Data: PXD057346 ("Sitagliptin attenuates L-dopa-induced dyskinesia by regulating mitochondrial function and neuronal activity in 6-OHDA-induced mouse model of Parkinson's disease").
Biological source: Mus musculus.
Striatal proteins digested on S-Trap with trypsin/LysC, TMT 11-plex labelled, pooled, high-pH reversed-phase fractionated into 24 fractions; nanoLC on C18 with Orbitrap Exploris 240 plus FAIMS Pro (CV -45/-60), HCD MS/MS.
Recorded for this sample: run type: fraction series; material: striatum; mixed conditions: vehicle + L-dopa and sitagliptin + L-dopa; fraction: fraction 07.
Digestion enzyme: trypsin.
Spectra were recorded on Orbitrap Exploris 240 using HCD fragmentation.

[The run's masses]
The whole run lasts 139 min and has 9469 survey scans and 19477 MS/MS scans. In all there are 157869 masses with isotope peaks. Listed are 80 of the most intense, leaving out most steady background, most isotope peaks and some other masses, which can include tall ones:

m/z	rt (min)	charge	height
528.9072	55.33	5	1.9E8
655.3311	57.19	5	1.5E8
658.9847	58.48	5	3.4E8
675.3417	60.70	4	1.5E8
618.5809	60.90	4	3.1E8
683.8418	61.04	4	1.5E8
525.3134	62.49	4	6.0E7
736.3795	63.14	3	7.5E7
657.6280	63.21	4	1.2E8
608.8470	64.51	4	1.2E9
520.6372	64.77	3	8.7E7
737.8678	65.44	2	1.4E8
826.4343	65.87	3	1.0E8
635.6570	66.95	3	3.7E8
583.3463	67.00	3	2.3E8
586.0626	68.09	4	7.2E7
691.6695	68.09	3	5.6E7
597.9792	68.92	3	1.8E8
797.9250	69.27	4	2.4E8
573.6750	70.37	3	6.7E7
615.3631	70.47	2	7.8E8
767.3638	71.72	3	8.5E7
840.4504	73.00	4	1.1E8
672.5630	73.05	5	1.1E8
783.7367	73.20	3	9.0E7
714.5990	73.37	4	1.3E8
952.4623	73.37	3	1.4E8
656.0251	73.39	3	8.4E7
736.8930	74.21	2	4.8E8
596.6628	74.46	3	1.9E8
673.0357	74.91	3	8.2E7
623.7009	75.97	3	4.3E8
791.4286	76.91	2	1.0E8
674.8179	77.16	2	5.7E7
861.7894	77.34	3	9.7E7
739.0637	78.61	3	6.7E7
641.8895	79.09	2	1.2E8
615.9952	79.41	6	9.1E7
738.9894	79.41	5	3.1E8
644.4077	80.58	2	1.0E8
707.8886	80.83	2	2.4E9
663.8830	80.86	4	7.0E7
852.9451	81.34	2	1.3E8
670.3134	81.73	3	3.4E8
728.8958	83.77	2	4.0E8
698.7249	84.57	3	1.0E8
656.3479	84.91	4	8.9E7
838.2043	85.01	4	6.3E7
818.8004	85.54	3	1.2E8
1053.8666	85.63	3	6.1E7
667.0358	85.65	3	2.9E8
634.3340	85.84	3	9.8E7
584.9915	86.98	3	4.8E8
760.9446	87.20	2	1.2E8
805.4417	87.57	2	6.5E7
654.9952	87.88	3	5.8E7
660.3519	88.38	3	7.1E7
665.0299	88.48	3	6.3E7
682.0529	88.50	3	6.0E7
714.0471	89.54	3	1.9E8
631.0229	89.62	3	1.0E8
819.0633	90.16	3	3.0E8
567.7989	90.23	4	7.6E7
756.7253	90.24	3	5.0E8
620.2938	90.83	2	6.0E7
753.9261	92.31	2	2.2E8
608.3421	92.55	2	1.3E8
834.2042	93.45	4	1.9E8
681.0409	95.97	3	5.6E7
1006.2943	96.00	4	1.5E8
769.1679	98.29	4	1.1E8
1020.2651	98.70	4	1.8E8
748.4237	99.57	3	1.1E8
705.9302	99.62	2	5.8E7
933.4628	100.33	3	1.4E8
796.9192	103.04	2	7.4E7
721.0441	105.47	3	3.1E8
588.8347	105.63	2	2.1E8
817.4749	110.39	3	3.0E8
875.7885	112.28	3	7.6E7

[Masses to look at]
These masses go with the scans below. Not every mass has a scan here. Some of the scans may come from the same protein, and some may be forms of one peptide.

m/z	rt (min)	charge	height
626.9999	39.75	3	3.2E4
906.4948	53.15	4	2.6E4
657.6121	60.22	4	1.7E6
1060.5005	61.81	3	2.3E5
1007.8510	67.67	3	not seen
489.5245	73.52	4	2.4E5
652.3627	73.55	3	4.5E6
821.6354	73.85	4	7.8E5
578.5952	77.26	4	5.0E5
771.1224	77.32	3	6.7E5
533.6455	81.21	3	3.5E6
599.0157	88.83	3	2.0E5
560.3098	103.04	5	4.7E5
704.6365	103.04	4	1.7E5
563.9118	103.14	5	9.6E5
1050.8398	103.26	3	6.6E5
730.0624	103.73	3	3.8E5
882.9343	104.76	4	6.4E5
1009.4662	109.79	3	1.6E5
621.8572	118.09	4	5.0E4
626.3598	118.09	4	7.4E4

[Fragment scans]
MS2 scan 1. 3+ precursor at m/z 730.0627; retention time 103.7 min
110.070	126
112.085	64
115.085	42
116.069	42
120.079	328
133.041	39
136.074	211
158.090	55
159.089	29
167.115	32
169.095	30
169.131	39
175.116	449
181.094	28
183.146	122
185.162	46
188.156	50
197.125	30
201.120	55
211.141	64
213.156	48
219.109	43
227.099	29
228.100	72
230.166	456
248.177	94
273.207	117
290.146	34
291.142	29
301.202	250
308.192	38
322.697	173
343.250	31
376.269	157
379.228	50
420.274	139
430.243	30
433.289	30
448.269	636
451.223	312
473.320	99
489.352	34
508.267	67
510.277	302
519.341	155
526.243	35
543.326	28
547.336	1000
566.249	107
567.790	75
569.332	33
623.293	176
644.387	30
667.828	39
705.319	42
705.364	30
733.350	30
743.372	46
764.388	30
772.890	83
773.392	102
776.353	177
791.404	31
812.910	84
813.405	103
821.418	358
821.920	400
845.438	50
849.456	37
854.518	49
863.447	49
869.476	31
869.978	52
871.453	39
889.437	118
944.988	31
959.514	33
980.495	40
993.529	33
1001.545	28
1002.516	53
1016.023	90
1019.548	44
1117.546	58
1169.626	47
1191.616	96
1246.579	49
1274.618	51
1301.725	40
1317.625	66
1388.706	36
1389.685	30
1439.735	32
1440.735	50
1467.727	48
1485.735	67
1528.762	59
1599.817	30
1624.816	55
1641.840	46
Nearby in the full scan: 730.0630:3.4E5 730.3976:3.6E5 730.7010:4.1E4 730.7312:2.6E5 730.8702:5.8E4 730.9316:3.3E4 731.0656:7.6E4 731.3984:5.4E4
Assignment: [TMT6plex]-AFVPPLAEDLLARDFER
Assignment confidence: very high, 99%
From: Arf-GAP with Rho-GAP domain, ANK repeat and PH domain-containing protein 1 (Arap1, Q4LDD4)
Peaks accounted for:
| m/z | ion |
|---|---|
| 112.085 | imm(R-NH3) |
| 120.079 | imm(F) |
| 158.090 | y1-NH3 |
| 169.131 | int(VP-CO) |
| 175.116 | y1 |
| 183.146 | int(PL-CO) |
| 197.125 | int(VP) |
| 211.141 | int(PL) |
| 230.166 | whole tag |
| 273.207 | a1 |
| 301.202 | b1 |
| 308.192 | int(PPL) |
| 379.228 | int(PPLA) |
| 420.274 | a2 |
| 448.269 | b2 |
| 451.223 | y3 |
| 508.267 | int(PPLAE) |
| 510.277 | y8++ |
| 519.341 | a3 |
| 526.243 | int(PLAED) |
| 547.336 | b3 |
| 566.249 | y4 |
| 567.790 | y9++ |
| 623.293 | int(PPLAED) |
| 644.387 | b4 |
| 667.828 | y11++ |
| 705.319 | y5-NH3 |
| 764.388 | y13-NH3++ |
| 772.890 | y13++ |
| 773.392 | y13++ 13C |
| 776.353 | y6-NH3 |
| 812.910 | y14-NH3++ |
| 813.405 | y14-NH3++ 13C |
| 821.418 | y14++ |
| 821.920 | y14++ 13C |
| 854.518 | b6 |
| 869.476 | b14++ |
| 869.978 | b14++ 13C |
| 889.437 | y7-NH3 |
| 1001.545 | y8-H2O |
| 1002.516 | y8-NH3 |
| 1019.548 | y8 |
| 1117.546 | y9-NH3 |
| 1169.626 | b9 |
| 1246.579 | y10-NH3 |
| 1317.625 | y11-NH3 |
| 1624.816 | y14-NH3 |
| 1641.840 | y14 |

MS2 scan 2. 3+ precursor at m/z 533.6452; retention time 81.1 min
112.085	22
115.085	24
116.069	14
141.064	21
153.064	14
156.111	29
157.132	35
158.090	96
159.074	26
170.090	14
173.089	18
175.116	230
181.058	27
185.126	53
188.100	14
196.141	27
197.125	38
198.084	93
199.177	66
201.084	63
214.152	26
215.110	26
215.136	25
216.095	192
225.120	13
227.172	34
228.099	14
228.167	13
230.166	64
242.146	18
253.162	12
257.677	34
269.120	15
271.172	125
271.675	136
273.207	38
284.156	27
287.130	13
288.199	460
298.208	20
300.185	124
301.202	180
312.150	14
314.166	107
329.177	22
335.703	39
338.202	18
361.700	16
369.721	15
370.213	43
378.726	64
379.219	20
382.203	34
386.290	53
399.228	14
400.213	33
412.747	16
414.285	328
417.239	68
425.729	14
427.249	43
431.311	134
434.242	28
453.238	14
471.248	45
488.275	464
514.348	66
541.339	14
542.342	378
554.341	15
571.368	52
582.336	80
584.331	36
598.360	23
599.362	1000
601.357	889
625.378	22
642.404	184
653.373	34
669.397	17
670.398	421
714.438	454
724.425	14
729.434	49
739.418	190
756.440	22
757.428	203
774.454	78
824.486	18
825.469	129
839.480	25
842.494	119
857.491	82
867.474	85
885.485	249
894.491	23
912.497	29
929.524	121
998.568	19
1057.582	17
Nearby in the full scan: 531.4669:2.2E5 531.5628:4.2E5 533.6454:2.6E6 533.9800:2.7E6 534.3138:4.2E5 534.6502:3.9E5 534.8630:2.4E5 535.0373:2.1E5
Assignment: [TMT6plex]-ALQGASQIIAEIR
Assignment confidence: very high, 99%
From: Dynamin-1-like protein (Dnm1l, Q8K1M6)
Peaks accounted for:
| m/z | ion |
|---|---|
| 112.085 | imm(R-NH3) |
| 141.064 | int(AS-H2O) |
| 157.132 | int(IA-CO) |
| 158.090 | y1-NH3 |
| 159.074 | int(AS) |
| 173.089 | int(AE-CO) |
| 175.116 | y1 |
| 185.126 | int(IA) |
| 188.100 | int(SQ-CO) |
| 198.084 | int(SQ-H2O) |
| 199.177 | int(II-CO) |
| 201.084 | int(AE) |
| 214.152 | int(LQ-CO) |
| 216.095 | int(SQ) |
| 227.172 | int(II) |
| 230.166 | whole tag |
| 242.146 | int(LQ) |
| 269.120 | int(ASQ-H2O) |
| 271.172 | y2-NH3 |
| 273.207 | a1 |
| 287.130 | int(ASQ) |
| 288.199 | y2 |
| 298.208 | int(IIA) |
| 301.202 | b1 |
| 314.166 | int(IAE) |
| 329.177 | int(SQI) |
| 386.290 | a2 |
| 399.228 | y3-H2O |
| 400.213 | y3-NH3 |
| 412.747 | y7-H2O++ |
| 414.285 | b2 |
| 417.239 | y3 |
| 427.249 | int(IIAE) |
| 471.248 | y4-NH3 |
| 488.275 | y4 |
| 514.348 | a3 |
| 542.342 | b3 |
| 571.368 | a4 |
| 582.336 | b4-NH3 |
| 584.331 | y5-NH3 |
| 599.362 | b4 |
| 601.357 | y5 |
| 642.404 | a5 |
| 653.373 | b5-NH3 |
| 670.398 | b5 |
| 714.438 | y6 |
| 729.434 | a6 |
| 739.418 | b6-H2O |
| 757.428 | b6 |
| 824.486 | y7-H2O |
| 825.469 | y7-NH3 |
| 842.494 | y7 |
| 857.491 | a7 |
| 867.474 | b7-H2O |
| 885.485 | b7 |
| 912.497 | y8-NH3 |
| 929.524 | y8 |
| 998.568 | b8 |
| 1057.582 | y10 |

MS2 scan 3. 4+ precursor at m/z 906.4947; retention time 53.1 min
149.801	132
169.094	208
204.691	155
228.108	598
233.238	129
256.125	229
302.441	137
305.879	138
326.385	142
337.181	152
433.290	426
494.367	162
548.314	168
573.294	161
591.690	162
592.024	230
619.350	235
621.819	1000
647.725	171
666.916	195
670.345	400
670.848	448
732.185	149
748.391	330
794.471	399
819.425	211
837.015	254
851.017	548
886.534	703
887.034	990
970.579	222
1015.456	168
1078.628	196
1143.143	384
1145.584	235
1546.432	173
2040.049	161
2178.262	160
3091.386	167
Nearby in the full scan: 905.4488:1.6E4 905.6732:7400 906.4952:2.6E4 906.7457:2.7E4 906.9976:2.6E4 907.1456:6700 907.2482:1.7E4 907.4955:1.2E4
Assignment: [TMT6plex]-DK[TMT6plex]SSK[TMT6plex]VPSALAPASQEPPPAASAEADGK[TMT6plex]
Assignment confidence: high, 90%
From: Dynamin-1-like protein (Dnm1l, Q8K1M6)
Peaks accounted for:
| m/z | ion |
|---|---|
| 169.094 | int(AP) |
| 256.125 | int(PSA) |
| 337.181 | int(PPAA) |
| 433.290 | y2 |
| 548.314 | y3 |
| 573.294 | y10++ |
| 619.350 | y4 |
| 621.819 | y11++ |
| 666.916 | b6++ |
| 670.345 | y12++ |
| 670.848 | y12++ 13C |
| 748.391 | y5 |
| 794.471 | b9++ |
| 819.425 | y6 |
| 851.017 | b10++ |
| 886.534 | b11++ |
| 887.034 | b11++ 13C |
| 970.579 | b13++ |
| 1145.584 | y10 |

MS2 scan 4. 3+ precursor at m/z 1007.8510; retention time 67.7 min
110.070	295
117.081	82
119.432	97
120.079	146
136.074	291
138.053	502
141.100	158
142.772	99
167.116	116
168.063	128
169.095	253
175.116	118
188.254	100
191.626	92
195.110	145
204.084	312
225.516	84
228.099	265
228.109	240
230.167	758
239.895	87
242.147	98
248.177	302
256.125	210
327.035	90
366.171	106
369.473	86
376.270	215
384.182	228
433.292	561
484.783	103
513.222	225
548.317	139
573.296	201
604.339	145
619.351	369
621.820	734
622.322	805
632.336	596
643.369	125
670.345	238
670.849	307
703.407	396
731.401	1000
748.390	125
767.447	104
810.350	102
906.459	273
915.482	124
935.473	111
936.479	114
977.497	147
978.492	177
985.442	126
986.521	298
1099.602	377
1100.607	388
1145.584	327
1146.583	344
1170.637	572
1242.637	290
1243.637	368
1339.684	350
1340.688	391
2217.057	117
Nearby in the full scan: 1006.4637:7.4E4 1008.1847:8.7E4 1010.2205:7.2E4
Compared with scan 3, this peptide measures about 601.42 Da lighter. The peaks in common include that scan's y2, y3, y4, y5, y10, y10++, y11++ and y12++.
Assignment: [TMT6plex]-SSK[Succinyl]VPSALAPASQEPPPAASAEADGK[TMT6plex]
Assignment confidence: high, 90%
From: Dynamin-1-like protein (Dnm1l, Q8K1M6)
Peaks accounted for:
| m/z | ion |
|---|---|
| 141.100 | int(AP-CO) |
| 167.116 | int(PP-CO) |
| 169.095 | int(AP) |
| 195.110 | int(PP) |
| 230.167 | whole tag |
| 256.125 | int(PSA) |
| 376.270 | y1 |
| 384.182 | int(PASQ) |
| 433.292 | y2 |
| 513.222 | int(PASQE) |
| 548.317 | y3 |
| 573.296 | y10++ |
| 604.339 | a3 |
| 619.351 | y4 |
| 621.820 | y11++ |
| 622.322 | y11++ 13C |
| 632.336 | b3 |
| 670.345 | y12++ |
| 670.849 | y12++ 13C |
| 703.407 | a4 |
| 731.401 | b4 |
| 748.390 | y5 |
| 906.459 | y7 |
| 915.482 | b6 |
| 977.497 | y8 |
| 986.521 | b7 |
| 1099.602 | b8 |
| 1100.607 | b8 13C |
| 1145.584 | y10 |
| 1146.583 | y10 13C |
| 1170.637 | b9 |
| 1242.637 | y11 |
| 1243.637 | y11 13C |
| 1339.684 | y12 |
| 1340.688 | y12 13C |

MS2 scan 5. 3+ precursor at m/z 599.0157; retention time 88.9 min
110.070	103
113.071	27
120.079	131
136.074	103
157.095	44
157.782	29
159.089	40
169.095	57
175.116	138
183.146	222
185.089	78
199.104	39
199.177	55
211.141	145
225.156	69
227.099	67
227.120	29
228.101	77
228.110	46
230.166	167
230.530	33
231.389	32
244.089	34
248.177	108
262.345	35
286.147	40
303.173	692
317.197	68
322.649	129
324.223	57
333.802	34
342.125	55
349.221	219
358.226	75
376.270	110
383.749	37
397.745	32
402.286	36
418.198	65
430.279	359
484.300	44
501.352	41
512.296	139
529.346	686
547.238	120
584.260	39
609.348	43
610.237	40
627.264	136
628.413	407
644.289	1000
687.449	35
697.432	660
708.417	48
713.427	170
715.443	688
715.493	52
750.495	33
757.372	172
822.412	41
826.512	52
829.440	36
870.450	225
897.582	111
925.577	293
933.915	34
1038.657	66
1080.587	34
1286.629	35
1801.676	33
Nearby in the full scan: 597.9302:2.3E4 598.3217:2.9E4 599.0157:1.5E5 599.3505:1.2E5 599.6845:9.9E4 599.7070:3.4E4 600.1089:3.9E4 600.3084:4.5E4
Assignment: [TMT6plex]-SIVVSPILIPEN[Deamidated]QR
Assignment confidence: very high, 99%
From: Cadherin-13 (Cdh13, Q9WTR5)
Peaks accounted for:
| m/z | ion |
|---|---|
| 157.095 | int(SP-CO) |
| 175.116 | y1 |
| 183.146 | int(PI-CO) |
| 185.089 | int(SP) |
| 199.104 | int(PE-CO) |
| 211.141 | int(PI) |
| 227.099 | int(PE) |
| 230.166 | whole tag |
| 244.089 | int(N[Deamidated]Q) |
| 286.147 | y2-NH3 |
| 303.173 | y2 |
| 317.197 | b1 |
| 322.649 | y5++ |
| 324.223 | int(PIL) |
| 342.125 | int(PEN[Deamidated]) |
| 402.286 | a2 |
| 418.198 | y3 |
| 430.279 | b2 |
| 501.352 | a3 |
| 529.346 | b3 |
| 547.238 | y4 |
| 627.264 | y5-NH3 |
| 628.413 | b4 |
| 644.289 | y5 |
| 687.449 | a5 |
| 697.432 | b5-H2O |
| 715.443 | b5 |
| 757.372 | y6 |
| 870.450 | y7 |
| 897.582 | a7 |
| 925.577 | b7 |
| 1038.657 | b8 |
| 1080.587 | y9 |

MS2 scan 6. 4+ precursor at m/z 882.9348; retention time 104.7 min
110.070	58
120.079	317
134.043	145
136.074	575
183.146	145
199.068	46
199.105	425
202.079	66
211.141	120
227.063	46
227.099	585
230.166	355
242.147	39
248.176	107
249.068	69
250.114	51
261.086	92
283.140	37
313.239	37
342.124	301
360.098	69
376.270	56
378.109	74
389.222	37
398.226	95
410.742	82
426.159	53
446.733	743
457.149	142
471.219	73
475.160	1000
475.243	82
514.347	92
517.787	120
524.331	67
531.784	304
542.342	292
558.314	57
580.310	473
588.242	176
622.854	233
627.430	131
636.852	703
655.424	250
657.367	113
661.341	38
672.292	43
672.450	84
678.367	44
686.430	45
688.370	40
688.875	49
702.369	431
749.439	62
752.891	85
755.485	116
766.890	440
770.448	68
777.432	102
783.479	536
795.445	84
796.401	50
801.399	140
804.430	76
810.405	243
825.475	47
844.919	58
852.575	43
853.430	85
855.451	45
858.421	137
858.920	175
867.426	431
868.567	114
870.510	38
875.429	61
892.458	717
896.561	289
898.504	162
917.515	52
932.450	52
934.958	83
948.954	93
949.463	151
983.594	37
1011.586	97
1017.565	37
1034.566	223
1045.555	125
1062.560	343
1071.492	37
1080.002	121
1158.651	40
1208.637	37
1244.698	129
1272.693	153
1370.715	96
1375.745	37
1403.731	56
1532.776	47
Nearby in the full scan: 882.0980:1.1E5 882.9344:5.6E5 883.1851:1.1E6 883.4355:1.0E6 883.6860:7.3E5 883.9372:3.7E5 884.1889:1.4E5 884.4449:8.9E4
Assignment: [TMT6plex]-YREVN[Deamidated]GLPIMESNYFDPSK[TMT6plex]IQLPEDD
Assignment confidence: very high, 99%
From: NADH dehydrogenase [ubiquinone] 1 beta subcomplex subunit 11, mitochondrial (Ndufb11, O09111)
Peaks accounted for:
| m/z | ion |
|---|---|
| 120.079 | imm(F) |
| 134.043 | y1 |
| 136.074 | imm(Y) |
| 183.146 | int(LP-CO) |
| 199.105 | int(PE-CO) |
| 202.079 | int(SN) |
| 211.141 | int(LP) |
| 227.099 | int(PE) |
| 230.166 | whole tag |
| 242.147 | int(IQ) |
| 249.068 | y2 |
| 261.086 | int(ME) |
| 342.124 | int(PED) |
| 360.098 | y3-H2O |
| 378.109 | y3 |
| 389.222 | b4++ |
| 426.159 | int(YFD) |
| 446.733 | b5++ |
| 457.149 | y4-H2O |
| 471.219 | int(PIME) |
| 475.160 | y4 |
| 475.243 | b6++ |
| 524.331 | int(PSK[TMT6plex]-H2O) |
| 531.784 | b7++ |
| 542.342 | int(PSK[TMT6plex]) |
| 580.310 | b8++ |
| 588.242 | y5 |
| 636.852 | b9++ |
| 655.424 | int(PSK[TMT6plex]I) |
| 657.367 | int(DPSK[TMT6plex]) |
| 661.341 | b3-NH3 |
| 672.292 | int(PIMESN) |
| 678.367 | b3 |
| 686.430 | int(SK[TMT6plex]IQ) |
| 702.369 | b10++ |
| 749.439 | a4 |
| 766.890 | b11++ |
| 777.432 | b4 |
| 783.479 | int(PSK[TMT6plex]IQ) |
| 801.399 | b12-H2O++ |
| 810.405 | b12++ |
| 858.421 | b13-H2O++ |
| 858.920 | b13-NH3++ |
| 867.426 | b13++ |
| 875.429 | b5-NH3 |
| 892.458 | b5 |
| 896.561 | int(PSK[TMT6plex]IQL) |
| 932.450 | b6-NH3 |
| 948.954 | b14++ |
| 949.463 | b14++ 13C |
| 1034.566 | a7 |
| 1062.560 | b7 |
| 1071.492 | b16-NH3++ |
| 1080.002 | b16++ |
| 1244.698 | a9 |
| 1272.693 | b9 |
| 1370.715 | y10 |
| 1375.745 | a10 |
| 1403.731 | b10 |
| 1532.776 | b11 |

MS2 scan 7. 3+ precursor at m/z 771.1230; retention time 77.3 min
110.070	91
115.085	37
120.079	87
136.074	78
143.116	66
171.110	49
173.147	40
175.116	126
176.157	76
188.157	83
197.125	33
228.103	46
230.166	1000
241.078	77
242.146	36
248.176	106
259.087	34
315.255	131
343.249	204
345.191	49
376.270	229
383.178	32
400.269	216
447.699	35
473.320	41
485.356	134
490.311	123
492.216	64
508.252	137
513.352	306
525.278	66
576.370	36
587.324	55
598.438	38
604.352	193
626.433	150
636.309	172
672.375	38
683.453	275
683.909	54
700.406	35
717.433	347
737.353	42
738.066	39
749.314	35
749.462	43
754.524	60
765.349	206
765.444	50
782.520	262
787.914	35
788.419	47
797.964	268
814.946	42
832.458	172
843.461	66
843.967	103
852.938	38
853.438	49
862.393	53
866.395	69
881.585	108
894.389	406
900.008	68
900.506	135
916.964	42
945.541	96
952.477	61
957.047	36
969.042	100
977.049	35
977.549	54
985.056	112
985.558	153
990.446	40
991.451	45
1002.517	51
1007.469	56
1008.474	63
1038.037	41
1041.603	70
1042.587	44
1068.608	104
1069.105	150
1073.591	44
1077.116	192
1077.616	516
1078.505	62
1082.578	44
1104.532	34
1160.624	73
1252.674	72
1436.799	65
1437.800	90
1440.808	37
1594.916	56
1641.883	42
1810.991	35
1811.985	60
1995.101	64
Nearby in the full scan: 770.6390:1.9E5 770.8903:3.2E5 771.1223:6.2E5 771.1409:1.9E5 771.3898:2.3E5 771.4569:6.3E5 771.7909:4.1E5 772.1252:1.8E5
Assignment: [TMT6plex]-LGIIGVVNRSQLDINNK[TMT6plex]
Assignment confidence: very high, 99%
From: Dynamin-1-like protein (Dnm1l, Q8K1M6)
Peaks accounted for:
| m/z | ion |
|---|---|
| 230.166 | whole tag |
| 315.255 | a1 |
| 343.249 | b1 |
| 376.270 | y1 |
| 400.269 | b2 |
| 485.356 | a3 |
| 490.311 | y2 |
| 513.352 | b3 |
| 576.370 | b9++ |
| 587.324 | y3-NH3 |
| 598.438 | a4 |
| 604.352 | y3 |
| 626.433 | b4 |
| 683.453 | b5 |
| 683.909 | b11++ |
| 700.406 | y4-NH3 |
| 717.433 | y4 |
| 754.524 | a6 |
| 765.444 | p-NH3+++ |
| 782.520 | b6 |
| 797.964 | b13++ |
| 814.946 | y12++ |
| 832.458 | y5 |
| 843.461 | y13++ |
| 843.967 | y13++ 13C |
| 881.585 | b7 |
| 900.008 | y14++ |
| 900.506 | y14++ 13C |
| 945.541 | y6 |
| 985.056 | y16++ |
| 985.558 | y16++ 13C |
| 1073.591 | y7 |
| 1160.624 | y8 |
| 1594.916 | b13 |

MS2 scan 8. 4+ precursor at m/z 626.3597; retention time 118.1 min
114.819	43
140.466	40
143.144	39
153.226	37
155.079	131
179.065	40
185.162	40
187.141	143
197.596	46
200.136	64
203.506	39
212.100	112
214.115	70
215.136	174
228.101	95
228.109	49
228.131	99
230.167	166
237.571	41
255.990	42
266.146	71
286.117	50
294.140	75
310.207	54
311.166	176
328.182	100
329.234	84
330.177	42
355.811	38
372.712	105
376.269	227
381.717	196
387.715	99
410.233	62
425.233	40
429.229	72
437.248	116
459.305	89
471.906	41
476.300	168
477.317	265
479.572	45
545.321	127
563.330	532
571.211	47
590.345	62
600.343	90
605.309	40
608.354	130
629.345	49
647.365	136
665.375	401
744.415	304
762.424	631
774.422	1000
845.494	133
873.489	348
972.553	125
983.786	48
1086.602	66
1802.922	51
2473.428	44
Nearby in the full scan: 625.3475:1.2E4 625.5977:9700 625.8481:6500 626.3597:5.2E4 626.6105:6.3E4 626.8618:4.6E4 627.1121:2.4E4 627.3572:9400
Assignment: [TMT6plex]-VFSPNVVNLTLVDLPGMTK[TMT6plex]
Assignment confidence: very high, 99%
From: Dynamin-1-like protein (Dnm1l, Q8K1M6)
Peaks accounted for:
| m/z | ion |
|---|---|
| 155.079 | int(PG) |
| 187.141 | int(LT-CO) |
| 200.136 | int(NL-CO) |
| 212.100 | int(PN) |
| 214.115 | int(NV) |
| 215.136 | int(LT) |
| 228.131 | int(NL) |
| 230.167 | whole tag |
| 286.117 | int(PGM) |
| 311.166 | int(PNV) |
| 328.182 | int(LVD) |
| 329.234 | b1 |
| 372.712 | y5-H2O++ |
| 376.269 | y1 |
| 381.717 | y5++ |
| 410.233 | int(PNVV) |
| 425.233 | int(VDLP) |
| 429.229 | int(TLVD) |
| 459.305 | y2-H2O |
| 476.300 | b2 |
| 477.317 | y2 |
| 545.321 | b3-H2O |
| 563.330 | b3 |
| 590.345 | y3-H2O |
| 608.354 | y3 |
| 647.365 | y4-H2O |
| 665.375 | y4 |
| 744.415 | y5-H2O |
| 762.424 | y5 |
| 774.422 | b5 |
| 845.494 | a6 |
| 873.489 | b6 |
| 972.553 | b7 |
| 1086.602 | b8 |

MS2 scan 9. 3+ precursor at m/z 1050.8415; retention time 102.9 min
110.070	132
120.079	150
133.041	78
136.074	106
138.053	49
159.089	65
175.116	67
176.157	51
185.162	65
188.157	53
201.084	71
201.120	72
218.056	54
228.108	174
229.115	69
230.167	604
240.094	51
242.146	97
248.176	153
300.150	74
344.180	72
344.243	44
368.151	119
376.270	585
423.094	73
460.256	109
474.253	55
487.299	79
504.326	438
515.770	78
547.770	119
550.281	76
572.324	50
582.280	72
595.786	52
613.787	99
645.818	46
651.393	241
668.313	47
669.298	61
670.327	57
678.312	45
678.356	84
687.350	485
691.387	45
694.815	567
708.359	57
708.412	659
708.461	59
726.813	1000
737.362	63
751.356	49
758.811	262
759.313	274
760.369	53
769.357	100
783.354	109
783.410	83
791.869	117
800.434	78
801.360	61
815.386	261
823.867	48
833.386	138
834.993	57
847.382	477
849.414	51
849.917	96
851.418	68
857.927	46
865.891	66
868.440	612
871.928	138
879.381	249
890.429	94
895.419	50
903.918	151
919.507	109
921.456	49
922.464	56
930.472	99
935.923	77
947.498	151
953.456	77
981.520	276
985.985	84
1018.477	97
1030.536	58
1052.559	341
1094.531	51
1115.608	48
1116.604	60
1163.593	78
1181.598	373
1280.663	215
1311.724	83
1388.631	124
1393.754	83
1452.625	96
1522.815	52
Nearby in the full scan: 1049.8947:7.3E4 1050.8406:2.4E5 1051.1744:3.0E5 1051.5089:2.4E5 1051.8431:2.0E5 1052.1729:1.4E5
Assignment: unassigned

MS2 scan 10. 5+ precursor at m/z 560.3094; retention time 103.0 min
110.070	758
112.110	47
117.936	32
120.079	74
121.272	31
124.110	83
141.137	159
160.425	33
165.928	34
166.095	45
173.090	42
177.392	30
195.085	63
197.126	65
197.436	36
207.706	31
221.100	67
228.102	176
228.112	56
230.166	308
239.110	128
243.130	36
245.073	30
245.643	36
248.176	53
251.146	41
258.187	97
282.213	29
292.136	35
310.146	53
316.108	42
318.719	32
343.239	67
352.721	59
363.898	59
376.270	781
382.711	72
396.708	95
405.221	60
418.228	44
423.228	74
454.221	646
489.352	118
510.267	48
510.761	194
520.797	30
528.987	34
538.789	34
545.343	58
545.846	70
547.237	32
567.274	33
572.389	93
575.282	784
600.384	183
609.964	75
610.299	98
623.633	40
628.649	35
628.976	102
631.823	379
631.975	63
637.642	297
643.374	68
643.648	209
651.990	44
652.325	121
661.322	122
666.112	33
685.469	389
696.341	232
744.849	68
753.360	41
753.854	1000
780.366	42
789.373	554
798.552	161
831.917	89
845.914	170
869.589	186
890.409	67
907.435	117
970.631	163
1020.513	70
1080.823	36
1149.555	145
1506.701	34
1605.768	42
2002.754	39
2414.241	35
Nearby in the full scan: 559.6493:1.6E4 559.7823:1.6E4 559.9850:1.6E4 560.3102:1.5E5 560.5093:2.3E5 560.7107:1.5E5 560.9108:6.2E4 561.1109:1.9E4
Assignment: [TMT6plex]-RYNEDLELEDAIHTAILT[Dehydrated]LK[TMT6plex]
Assignment confidence: high, 90%
From: Proteasome subunit alpha type-2 (Psma2, P49722)
Peaks accounted for:
| m/z | ion |
|---|---|
| 110.070 | imm(H) |
| 173.090 | int(TA) |
| 197.126 | int(LT[Dehydrated]) |
| 221.100 | int(HT-H2O) |
| 230.166 | whole tag |
| 239.110 | int(HT) |
| 243.130 | int(LE) |
| 245.073 | int(ED) |
| 251.146 | int(IH) |
| 292.136 | int(HTA-H2O) |
| 310.146 | int(HTA) |
| 316.108 | int(EDA) |
| 343.239 | y4++ |
| 376.270 | y1 |
| 396.708 | b4++ |
| 423.228 | int(AIHT) |
| 454.221 | b5++ |
| 489.352 | y2 |
| 510.761 | b6++ |
| 545.343 | y8-H2O++ |
| 545.846 | y8-H2O++ 13C |
| 572.389 | y3 |
| 575.282 | b7++ |
| 609.964 | b13+++ |
| 610.299 | b13+++ 13C |
| 631.823 | b8++ |
| 643.648 | b14+++ |
| 685.469 | y4 |
| 696.341 | b9++ |
| 744.849 | b10-H2O++ |
| 753.854 | b10++ |
| 780.366 | b11-H2O++ |
| 789.373 | b11++ |
| 798.552 | y5 |
| 845.914 | b12++ |
| 869.589 | y6 |
| 890.409 | b5-NH3 |
| 907.435 | b5 |
| 970.631 | y7 |
| 1020.513 | b6 |
| 1149.555 | b7 |
| 1506.701 | b10 |

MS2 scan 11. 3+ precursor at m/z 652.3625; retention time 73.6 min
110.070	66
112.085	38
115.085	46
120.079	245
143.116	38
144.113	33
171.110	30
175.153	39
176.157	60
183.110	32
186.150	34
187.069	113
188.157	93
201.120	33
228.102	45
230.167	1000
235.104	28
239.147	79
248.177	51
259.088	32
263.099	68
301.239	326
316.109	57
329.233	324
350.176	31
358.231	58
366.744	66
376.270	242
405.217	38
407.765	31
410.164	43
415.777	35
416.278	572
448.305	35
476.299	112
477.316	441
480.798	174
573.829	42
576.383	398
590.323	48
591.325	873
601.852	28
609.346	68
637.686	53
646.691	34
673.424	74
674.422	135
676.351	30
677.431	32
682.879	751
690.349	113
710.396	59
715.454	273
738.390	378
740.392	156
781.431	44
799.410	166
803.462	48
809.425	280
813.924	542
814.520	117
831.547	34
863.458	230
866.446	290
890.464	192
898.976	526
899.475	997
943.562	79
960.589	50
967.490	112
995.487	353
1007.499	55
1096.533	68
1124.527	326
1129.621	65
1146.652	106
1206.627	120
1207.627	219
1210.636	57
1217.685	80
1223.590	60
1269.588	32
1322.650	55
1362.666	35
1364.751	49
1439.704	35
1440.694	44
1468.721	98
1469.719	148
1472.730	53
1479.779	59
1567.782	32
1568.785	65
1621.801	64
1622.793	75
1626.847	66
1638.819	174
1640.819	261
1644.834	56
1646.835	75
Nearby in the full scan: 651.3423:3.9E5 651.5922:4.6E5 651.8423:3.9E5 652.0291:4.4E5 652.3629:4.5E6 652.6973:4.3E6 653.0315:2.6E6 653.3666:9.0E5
Assignment: [TMT6plex]-VFDFAGEEVRVTK[TMT6plex]
Assignment confidence: very high, 99%
From: Craniofacial development protein 1 (Cfdp1, O88271)
Peaks accounted for:
| m/z | ion |
|---|---|
| 112.085 | imm(R-NH3) |
| 120.079 | imm(F) |
| 183.110 | int(VT-H2O) |
| 187.069 | int(GE) |
| 201.120 | int(VT) |
| 230.167 | whole tag |
| 235.104 | int(FD-CO) |
| 259.088 | int(EE) |
| 263.099 | int(FD) |
| 301.239 | a1 |
| 316.109 | int(GEE) |
| 329.233 | b1 |
| 358.231 | y4-NH3++ |
| 366.744 | y4++ |
| 376.270 | y1 |
| 407.765 | y5-NH3++ |
| 410.164 | int(FDF) |
| 416.278 | y5++ |
| 448.305 | a2 |
| 476.299 | b2 |
| 477.316 | y2 |
| 480.798 | y6++ |
| 573.829 | y8++ |
| 576.383 | y3 |
| 591.325 | b3 |
| 609.346 | y9++ |
| 646.691 | p-NH3+++ |
| 682.879 | y10++ |
| 690.349 | b10++ |
| 710.396 | a4 |
| 715.454 | y4-NH3 |
| 738.390 | b4 |
| 740.392 | y11++ |
| 781.431 | a5 |
| 809.425 | b5 |
| 813.924 | y12++ |
| 814.520 | y5-NH3 |
| 831.547 | y5 |
| 866.446 | b6 |
| 943.562 | y6-NH3 |
| 960.589 | y6 |
| 967.490 | a7 |
| 995.487 | b7 |
| 1096.533 | a8 |
| 1124.527 | b8 |
| 1129.621 | y8-NH3 |
| 1146.652 | y8 |
| 1217.685 | y9 |
| 1223.590 | b9 |
| 1362.666 | b10-NH3 |
| 1364.751 | y10 |
| 1479.779 | y11 |
| 1626.847 | y12 |

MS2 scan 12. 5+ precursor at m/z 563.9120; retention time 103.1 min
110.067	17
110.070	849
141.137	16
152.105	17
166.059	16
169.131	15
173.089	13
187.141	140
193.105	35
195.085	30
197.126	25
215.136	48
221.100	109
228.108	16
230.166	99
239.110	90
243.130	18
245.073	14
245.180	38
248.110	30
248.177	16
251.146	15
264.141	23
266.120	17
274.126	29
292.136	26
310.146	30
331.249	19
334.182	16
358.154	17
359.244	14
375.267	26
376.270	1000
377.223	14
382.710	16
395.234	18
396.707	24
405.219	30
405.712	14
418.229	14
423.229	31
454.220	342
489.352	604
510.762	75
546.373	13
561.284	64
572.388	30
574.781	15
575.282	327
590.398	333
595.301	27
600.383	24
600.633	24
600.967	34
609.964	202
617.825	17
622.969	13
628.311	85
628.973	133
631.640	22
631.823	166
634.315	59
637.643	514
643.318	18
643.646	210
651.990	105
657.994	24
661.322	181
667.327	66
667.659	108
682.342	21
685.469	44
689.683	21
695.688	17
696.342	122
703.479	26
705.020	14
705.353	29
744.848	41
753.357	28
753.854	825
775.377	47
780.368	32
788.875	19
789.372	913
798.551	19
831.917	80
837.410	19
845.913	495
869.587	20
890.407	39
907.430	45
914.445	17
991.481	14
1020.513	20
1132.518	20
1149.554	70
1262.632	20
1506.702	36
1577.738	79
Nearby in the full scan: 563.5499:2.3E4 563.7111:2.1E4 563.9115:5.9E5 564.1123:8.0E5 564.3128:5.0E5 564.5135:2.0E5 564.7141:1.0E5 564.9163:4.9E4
Compared with scan 10, the neutral mass is about 18.01 Da heavier. Shared peaks include that scan's b10, b10++, b11++, b12++, b13+++, b14+++, y1 and y2. Shifted by that mass: scan 10's y3 to 590.398, y4 to 703.479.
Assignment: [TMT6plex]-RYNEDLELEDAIHTAILTLK[TMT6plex]
Assignment confidence: very high, 99%
From: Proteasome subunit alpha type-2 (Psma2, P49722)
Peaks accounted for:
| m/z | ion |
|---|---|
| 110.070 | imm(H) |
| 173.089 | int(TA) |
| 187.141 | int(LT-CO) |
| 197.126 | int(LT-H2O) |
| 215.136 | int(LT) |
| 221.100 | int(HT-H2O) |
| 230.166 | whole tag |
| 239.110 | int(HT) |
| 243.130 | int(LE) |
| 245.073 | int(ED) |
| 245.180 | y2++ |
| 251.146 | int(IH) |
| 292.136 | int(HTA-H2O) |
| 310.146 | int(HTA) |
| 358.154 | int(EDL) |
| 359.244 | y1-NH3 |
| 376.270 | y1 |
| 396.707 | b4++ |
| 423.229 | int(AIHT) |
| 454.220 | b5++ |
| 489.352 | y2 |
| 510.762 | b6++ |
| 572.388 | y3-H2O |
| 575.282 | b7++ |
| 590.398 | y3 |
| 609.964 | b13+++ |
| 631.823 | b8++ |
| 643.646 | b14+++ |
| 667.327 | b15+++ |
| 667.659 | b15+++ 13C |
| 685.469 | y4-H2O |
| 696.342 | b9++ |
| 703.479 | y4 |
| 705.020 | b16+++ |
| 705.353 | b16+++ 13C |
| 744.848 | b10-H2O++ |
| 753.854 | b10++ |
| 775.377 | b4-NH3 |
| 780.368 | b11-H2O++ |
| 789.372 | b11++ |
| 798.551 | y5-H2O |
| 845.913 | b12++ |
| 869.587 | y6-H2O |
| 890.407 | b5-NH3 |
| 907.430 | b5 |
| 914.445 | b13++ |
| 991.481 | b15-H2O++ |
| 1020.513 | b6 |
| 1149.554 | b7 |
| 1262.632 | b8 |
| 1506.702 | b10 |
| 1577.738 | b11 |

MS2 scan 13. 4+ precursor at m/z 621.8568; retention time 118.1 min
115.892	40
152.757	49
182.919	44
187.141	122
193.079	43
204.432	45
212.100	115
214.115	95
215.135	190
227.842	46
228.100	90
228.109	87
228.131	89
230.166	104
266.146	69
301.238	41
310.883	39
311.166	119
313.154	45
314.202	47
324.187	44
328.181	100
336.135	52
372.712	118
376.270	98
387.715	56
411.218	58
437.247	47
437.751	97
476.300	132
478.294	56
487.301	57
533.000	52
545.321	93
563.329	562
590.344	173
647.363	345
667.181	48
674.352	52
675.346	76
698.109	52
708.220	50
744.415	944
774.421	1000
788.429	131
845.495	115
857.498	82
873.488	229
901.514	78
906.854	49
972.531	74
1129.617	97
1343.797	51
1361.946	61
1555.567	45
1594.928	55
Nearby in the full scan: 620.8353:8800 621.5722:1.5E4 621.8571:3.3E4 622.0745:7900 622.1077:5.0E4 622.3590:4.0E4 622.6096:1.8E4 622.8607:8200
Relative to scan 8, the neutral mass is about 18.01 Da lighter. Recurring here: scan 8's b2, b3, b5, b6 and y1. Shifted by that mass, divided by the ion's charge: that scan's y3 to 590.344, y4 to 647.363, y5 to 744.415, y5++ to 372.712.
Assignment: [TMT6plex]-VFSPNVVNLTLVDLPGMT[Dehydrated]K[TMT6plex]
Assignment confidence: high, 85%
Runners-up: other (very low, 15%)
From: Dynamin-1-like protein (Dnm1l, Q8K1M6)
Peaks accounted for:
| m/z | ion |
|---|---|
| 187.141 | int(LT-CO) |
| 212.100 | int(PN) |
| 214.115 | int(NV) |
| 215.135 | int(LT) |
| 228.131 | int(NL) |
| 230.166 | whole tag |
| 301.238 | a1 |
| 311.166 | int(PNV) |
| 314.202 | int(TLV) |
| 324.187 | y4++ |
| 328.181 | int(LVD) |
| 372.712 | y5++ |
| 376.270 | y1 |
| 476.300 | b2 |
| 545.321 | b3-H2O |
| 563.329 | b3 |
| 590.344 | y3 |
| 647.363 | y4 |
| 744.415 | y5 |
| 774.421 | b5 |
| 845.495 | a6 |
| 857.498 | y6 |
| 873.488 | b6 |
| 972.531 | y7 |

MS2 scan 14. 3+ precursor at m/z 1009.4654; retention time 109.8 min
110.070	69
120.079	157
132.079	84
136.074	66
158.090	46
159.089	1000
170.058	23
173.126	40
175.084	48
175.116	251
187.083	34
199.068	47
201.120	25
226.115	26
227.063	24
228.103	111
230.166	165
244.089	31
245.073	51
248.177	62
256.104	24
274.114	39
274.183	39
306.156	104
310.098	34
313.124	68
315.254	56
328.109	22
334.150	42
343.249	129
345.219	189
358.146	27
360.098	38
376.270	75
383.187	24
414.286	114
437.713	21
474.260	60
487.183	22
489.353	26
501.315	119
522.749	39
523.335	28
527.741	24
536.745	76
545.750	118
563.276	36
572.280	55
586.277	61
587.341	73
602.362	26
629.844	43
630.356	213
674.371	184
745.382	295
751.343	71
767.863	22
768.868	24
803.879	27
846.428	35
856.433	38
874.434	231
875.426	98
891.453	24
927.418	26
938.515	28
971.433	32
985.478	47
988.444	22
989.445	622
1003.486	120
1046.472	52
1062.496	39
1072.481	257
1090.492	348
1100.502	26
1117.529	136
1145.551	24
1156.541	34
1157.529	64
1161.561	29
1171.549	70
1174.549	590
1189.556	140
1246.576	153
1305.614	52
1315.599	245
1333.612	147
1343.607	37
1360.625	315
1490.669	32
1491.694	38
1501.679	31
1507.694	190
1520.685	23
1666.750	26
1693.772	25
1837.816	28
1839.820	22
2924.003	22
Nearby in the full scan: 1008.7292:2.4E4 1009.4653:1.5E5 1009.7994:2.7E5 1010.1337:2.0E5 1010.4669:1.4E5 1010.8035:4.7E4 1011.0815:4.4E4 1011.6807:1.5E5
Assignment: [TMT6plex]-IASEDEDTVGSWFWGNEEASLEAVR
Assignment confidence: very high, 99%
From: G-protein coupled receptor-associated sorting protein 1 (Gprasp1, Q5U4C1)
Peaks accounted for:
| m/z | ion |
|---|---|
| 120.079 | imm(F) |
| 158.090 | y1-NH3 |
| 159.089 | imm(W) |
| 173.126 | int(TV-CO) |
| 175.116 | y1 |
| 201.120 | int(TV) |
| 227.063 | int(ED-H2O) |
| 230.166 | whole tag |
| 244.089 | int(NE) |
| 245.073 | int(ED) |
| 256.104 | int(SW-H2O) |
| 274.114 | int(SW) |
| 274.183 | y2 |
| 306.156 | int(WF-CO) |
| 315.254 | a1 |
| 334.150 | int(WF) |
| 343.249 | b1 |
| 345.219 | y3 |
| 358.146 | int(WGN) |
| 360.098 | int(DED) |
| 414.286 | b2 |
| 474.260 | y4 |
| 487.183 | int(WGNE) |
| 501.315 | b3 |
| 587.341 | y5 |
| 602.362 | a4 |
| 630.356 | b4 |
| 674.371 | y6 |
| 745.382 | b5 |
| 856.433 | y8-H2O |
| 971.433 | b7-H2O |
| 985.478 | y9-H2O |
| 989.445 | b7 |
| 1003.486 | y9 |
| 1062.496 | a8 |
| 1072.481 | b8-H2O |
| 1090.492 | b8 |
| 1100.502 | y10-NH3 |
| 1117.529 | y10 |
| 1156.541 | y11-H2O |
| 1157.529 | y11-NH3 |
| 1161.561 | a9 |
| 1171.549 | b9-H2O |
| 1174.549 | y11 |
| 1189.556 | b9 |
| 1246.576 | b10 |
| 1305.614 | a11 |
| 1315.599 | b11-H2O |
| 1333.612 | b11 |
| 1343.607 | y12-NH3 |
| 1360.625 | y12 |
| 1490.669 | y13-NH3 |
| 1501.679 | b12-H2O |
| 1507.694 | y13 |
| 1666.750 | b13 |
| 1693.772 | y14 |
| 1837.816 | y16 |

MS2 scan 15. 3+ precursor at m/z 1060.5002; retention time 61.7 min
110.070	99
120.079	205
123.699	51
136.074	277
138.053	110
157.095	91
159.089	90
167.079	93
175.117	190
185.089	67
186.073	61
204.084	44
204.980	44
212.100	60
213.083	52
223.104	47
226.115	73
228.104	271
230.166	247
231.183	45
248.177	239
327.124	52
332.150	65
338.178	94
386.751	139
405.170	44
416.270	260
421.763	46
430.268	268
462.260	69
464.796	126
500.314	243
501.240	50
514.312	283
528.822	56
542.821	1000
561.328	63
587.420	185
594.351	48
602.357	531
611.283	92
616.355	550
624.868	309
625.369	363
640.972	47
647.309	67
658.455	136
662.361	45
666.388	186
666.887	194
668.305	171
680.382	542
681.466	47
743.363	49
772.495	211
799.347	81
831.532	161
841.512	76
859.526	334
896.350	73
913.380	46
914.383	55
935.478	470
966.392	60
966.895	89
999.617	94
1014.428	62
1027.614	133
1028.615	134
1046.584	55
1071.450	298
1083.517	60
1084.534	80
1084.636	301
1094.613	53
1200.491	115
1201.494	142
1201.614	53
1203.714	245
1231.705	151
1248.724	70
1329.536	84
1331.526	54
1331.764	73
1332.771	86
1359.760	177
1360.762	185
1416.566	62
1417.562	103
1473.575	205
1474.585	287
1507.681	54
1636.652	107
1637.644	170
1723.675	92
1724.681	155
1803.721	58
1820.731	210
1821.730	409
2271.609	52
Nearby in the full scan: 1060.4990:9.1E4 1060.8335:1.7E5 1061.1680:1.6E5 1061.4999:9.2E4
Assignment: [TMT6plex]-K[TMT6plex]ANSPAGFQPSYGSEEGTNMGSWYR
Assignment confidence: very high, 99%
From: G-protein coupled receptor-associated sorting protein 1 (Gprasp1, Q5U4C1)
Peaks accounted for:
| m/z | ion |
|---|---|
| 120.079 | imm(F) |
| 136.074 | imm(Y) |
| 157.095 | int(SP-CO) |
| 159.089 | imm(W) |
| 167.079 | int(SP-H2O) |
| 175.117 | y1 |
| 185.089 | int(SP) |
| 226.115 | int(QP) |
| 230.166 | whole tag |
| 338.178 | y2 |
| 386.751 | b3++ |
| 405.170 | int(PSYG) |
| 430.268 | b4++ |
| 501.240 | int(PAGFQ) |
| 514.312 | b6++ |
| 542.821 | b7++ |
| 587.420 | b1 |
| 611.283 | y4 |
| 616.355 | b8++ |
| 658.455 | b2 |
| 668.305 | y5 |
| 680.382 | b9++ |
| 772.495 | b3 |
| 799.347 | y6 |
| 831.532 | a4 |
| 841.512 | b4-H2O |
| 859.526 | b4 |
| 896.350 | y7-NH3 |
| 913.380 | y7 |
| 966.392 | y17-NH3++ |
| 966.895 | y17-NH3++ 13C |
| 999.617 | a6 |
| 1014.428 | y8 |
| 1027.614 | b6 |
| 1028.615 | b6 13C |
| 1071.450 | y9 |
| 1084.636 | b7 |
| 1200.491 | y10 |
| 1201.494 | y10 13C |
| 1203.714 | a8 |
| 1231.705 | b8 |
| 1329.536 | y11 |
| 1331.764 | a9 |
| 1332.771 | a9 13C |
| 1359.760 | b9 |
| 1360.762 | b9 13C |
| 1416.566 | y12 |
| 1417.562 | y12 13C |
| 1473.575 | y13 |
| 1474.585 | y13 13C |
| 1636.652 | y14 |
| 1637.644 | y14 13C |
| 1723.675 | y15 |
| 1724.681 | y15 13C |
| 1820.731 | y16 |
| 1821.730 | y16 13C |

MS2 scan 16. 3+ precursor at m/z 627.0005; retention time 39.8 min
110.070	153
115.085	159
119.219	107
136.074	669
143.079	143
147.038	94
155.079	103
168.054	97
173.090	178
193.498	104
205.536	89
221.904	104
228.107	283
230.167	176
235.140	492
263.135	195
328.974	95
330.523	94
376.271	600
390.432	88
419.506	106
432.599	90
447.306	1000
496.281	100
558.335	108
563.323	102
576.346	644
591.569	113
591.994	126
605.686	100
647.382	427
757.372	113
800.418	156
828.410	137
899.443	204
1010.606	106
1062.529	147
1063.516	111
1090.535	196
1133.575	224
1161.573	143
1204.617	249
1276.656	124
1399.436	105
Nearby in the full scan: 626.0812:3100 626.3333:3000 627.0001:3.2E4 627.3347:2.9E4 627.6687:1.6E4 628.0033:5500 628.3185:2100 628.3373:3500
Assignment: VYEELRATGAAAAEAK[TMT6plex]
Assignment confidence: high, 90%
From: ATP-binding cassette sub-family F member 1 (Abcf1, Q6P542)
Peaks accounted for:
| m/z | ion |
|---|---|
| 115.085 | int(AA-CO) |
| 136.074 | imm(Y) |
| 143.079 | int(AA) |
| 155.079 | int(AT-H2O) |
| 173.090 | int(AT) |
| 230.167 | whole tag |
| 235.140 | a2 |
| 263.135 | b2 |
| 376.271 | y1 |
| 447.306 | y2 |
| 558.335 | y3-H2O |
| 576.346 | y3 |
| 647.382 | y4 |
| 800.418 | y14-NH3++ |
| 1090.535 | b10 |
| 1133.575 | a11 |
| 1161.573 | b11 |

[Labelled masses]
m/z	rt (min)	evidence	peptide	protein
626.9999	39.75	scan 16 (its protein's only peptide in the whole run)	VYEELRATGAAAAEAK[TMT6plex]	Abcf1 (rests on one peptide)
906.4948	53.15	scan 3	[TMT6plex]-DK[TMT6plex]SSK[TMT6plex]VPSALAPASQEPPPAASAEADGK[TMT6plex]	Dnm1l
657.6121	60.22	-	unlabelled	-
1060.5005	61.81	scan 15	[TMT6plex]-K[TMT6plex]ANSPAGFQPSYGSEEGTNMGSWYR	Gprasp1
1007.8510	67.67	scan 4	[TMT6plex]-SSK[Succinyl]VPSALAPASQEPPPAASAEADGK[TMT6plex]	Dnm1l
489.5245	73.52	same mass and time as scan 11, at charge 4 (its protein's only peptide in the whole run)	[TMT6plex]-VFDFAGEEVRVTK[TMT6plex]	Cfdp1 (rests on one peptide)
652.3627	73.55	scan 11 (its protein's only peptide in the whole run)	[TMT6plex]-VFDFAGEEVRVTK[TMT6plex]	Cfdp1 (rests on one peptide)
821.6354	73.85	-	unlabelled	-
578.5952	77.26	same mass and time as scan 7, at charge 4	[TMT6plex]-LGIIGVVNRSQLDINNK[TMT6plex]	Dnm1l
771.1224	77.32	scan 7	[TMT6plex]-LGIIGVVNRSQLDINNK[TMT6plex]	Dnm1l
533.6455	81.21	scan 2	[TMT6plex]-ALQGASQIIAEIR	Dnm1l
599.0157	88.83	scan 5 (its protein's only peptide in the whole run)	[TMT6plex]-SIVVSPILIPEN[Deamidated]QR	Cdh13 (rests on one peptide)
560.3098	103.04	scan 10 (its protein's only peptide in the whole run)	[TMT6plex]-RYNEDLELEDAIHTAILT[Dehydrated]LK[TMT6plex]	Psma2 (rests on one peptide)
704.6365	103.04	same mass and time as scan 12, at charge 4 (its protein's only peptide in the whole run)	[TMT6plex]-RYNEDLELEDAIHTAILTLK[TMT6plex]	Psma2 (rests on one peptide)
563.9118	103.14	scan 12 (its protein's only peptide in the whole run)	[TMT6plex]-RYNEDLELEDAIHTAILTLK[TMT6plex]	Psma2 (rests on one peptide)
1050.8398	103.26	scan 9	unlabelled	-
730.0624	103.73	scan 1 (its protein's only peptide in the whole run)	[TMT6plex]-AFVPPLAEDLLARDFER	Arap1 (rests on one peptide)
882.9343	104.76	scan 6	[TMT6plex]-YREVN[Deamidated]GLPIMESNYFDPSK[TMT6plex]IQLPEDD	Ndufb11
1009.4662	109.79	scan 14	[TMT6plex]-IASEDEDTVGSWFWGNEEASLEAVR	Gprasp1
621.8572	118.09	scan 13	[TMT6plex]-VFSPNVVNLTLVDLPGMT[Dehydrated]K[TMT6plex]	Dnm1l
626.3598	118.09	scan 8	[TMT6plex]-VFSPNVVNLTLVDLPGMTK[TMT6plex]	Dnm1l

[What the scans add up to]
- Scans 2, 3, 4, 7, 8 and 13: 5 peptides of Dynamin-1-like protein (Dnm1l, Q8K1M6). These scans cover residues 134-152, 239-255, 531-558 and 719-731 of its 736 residues.
- Scans 14 and 15: 2 peptides of G-protein coupled receptor-associated sorting protein 1 (Gprasp1, Q5U4C1). These scans cover residues 150-174 and 800-824 of its 1347 residues.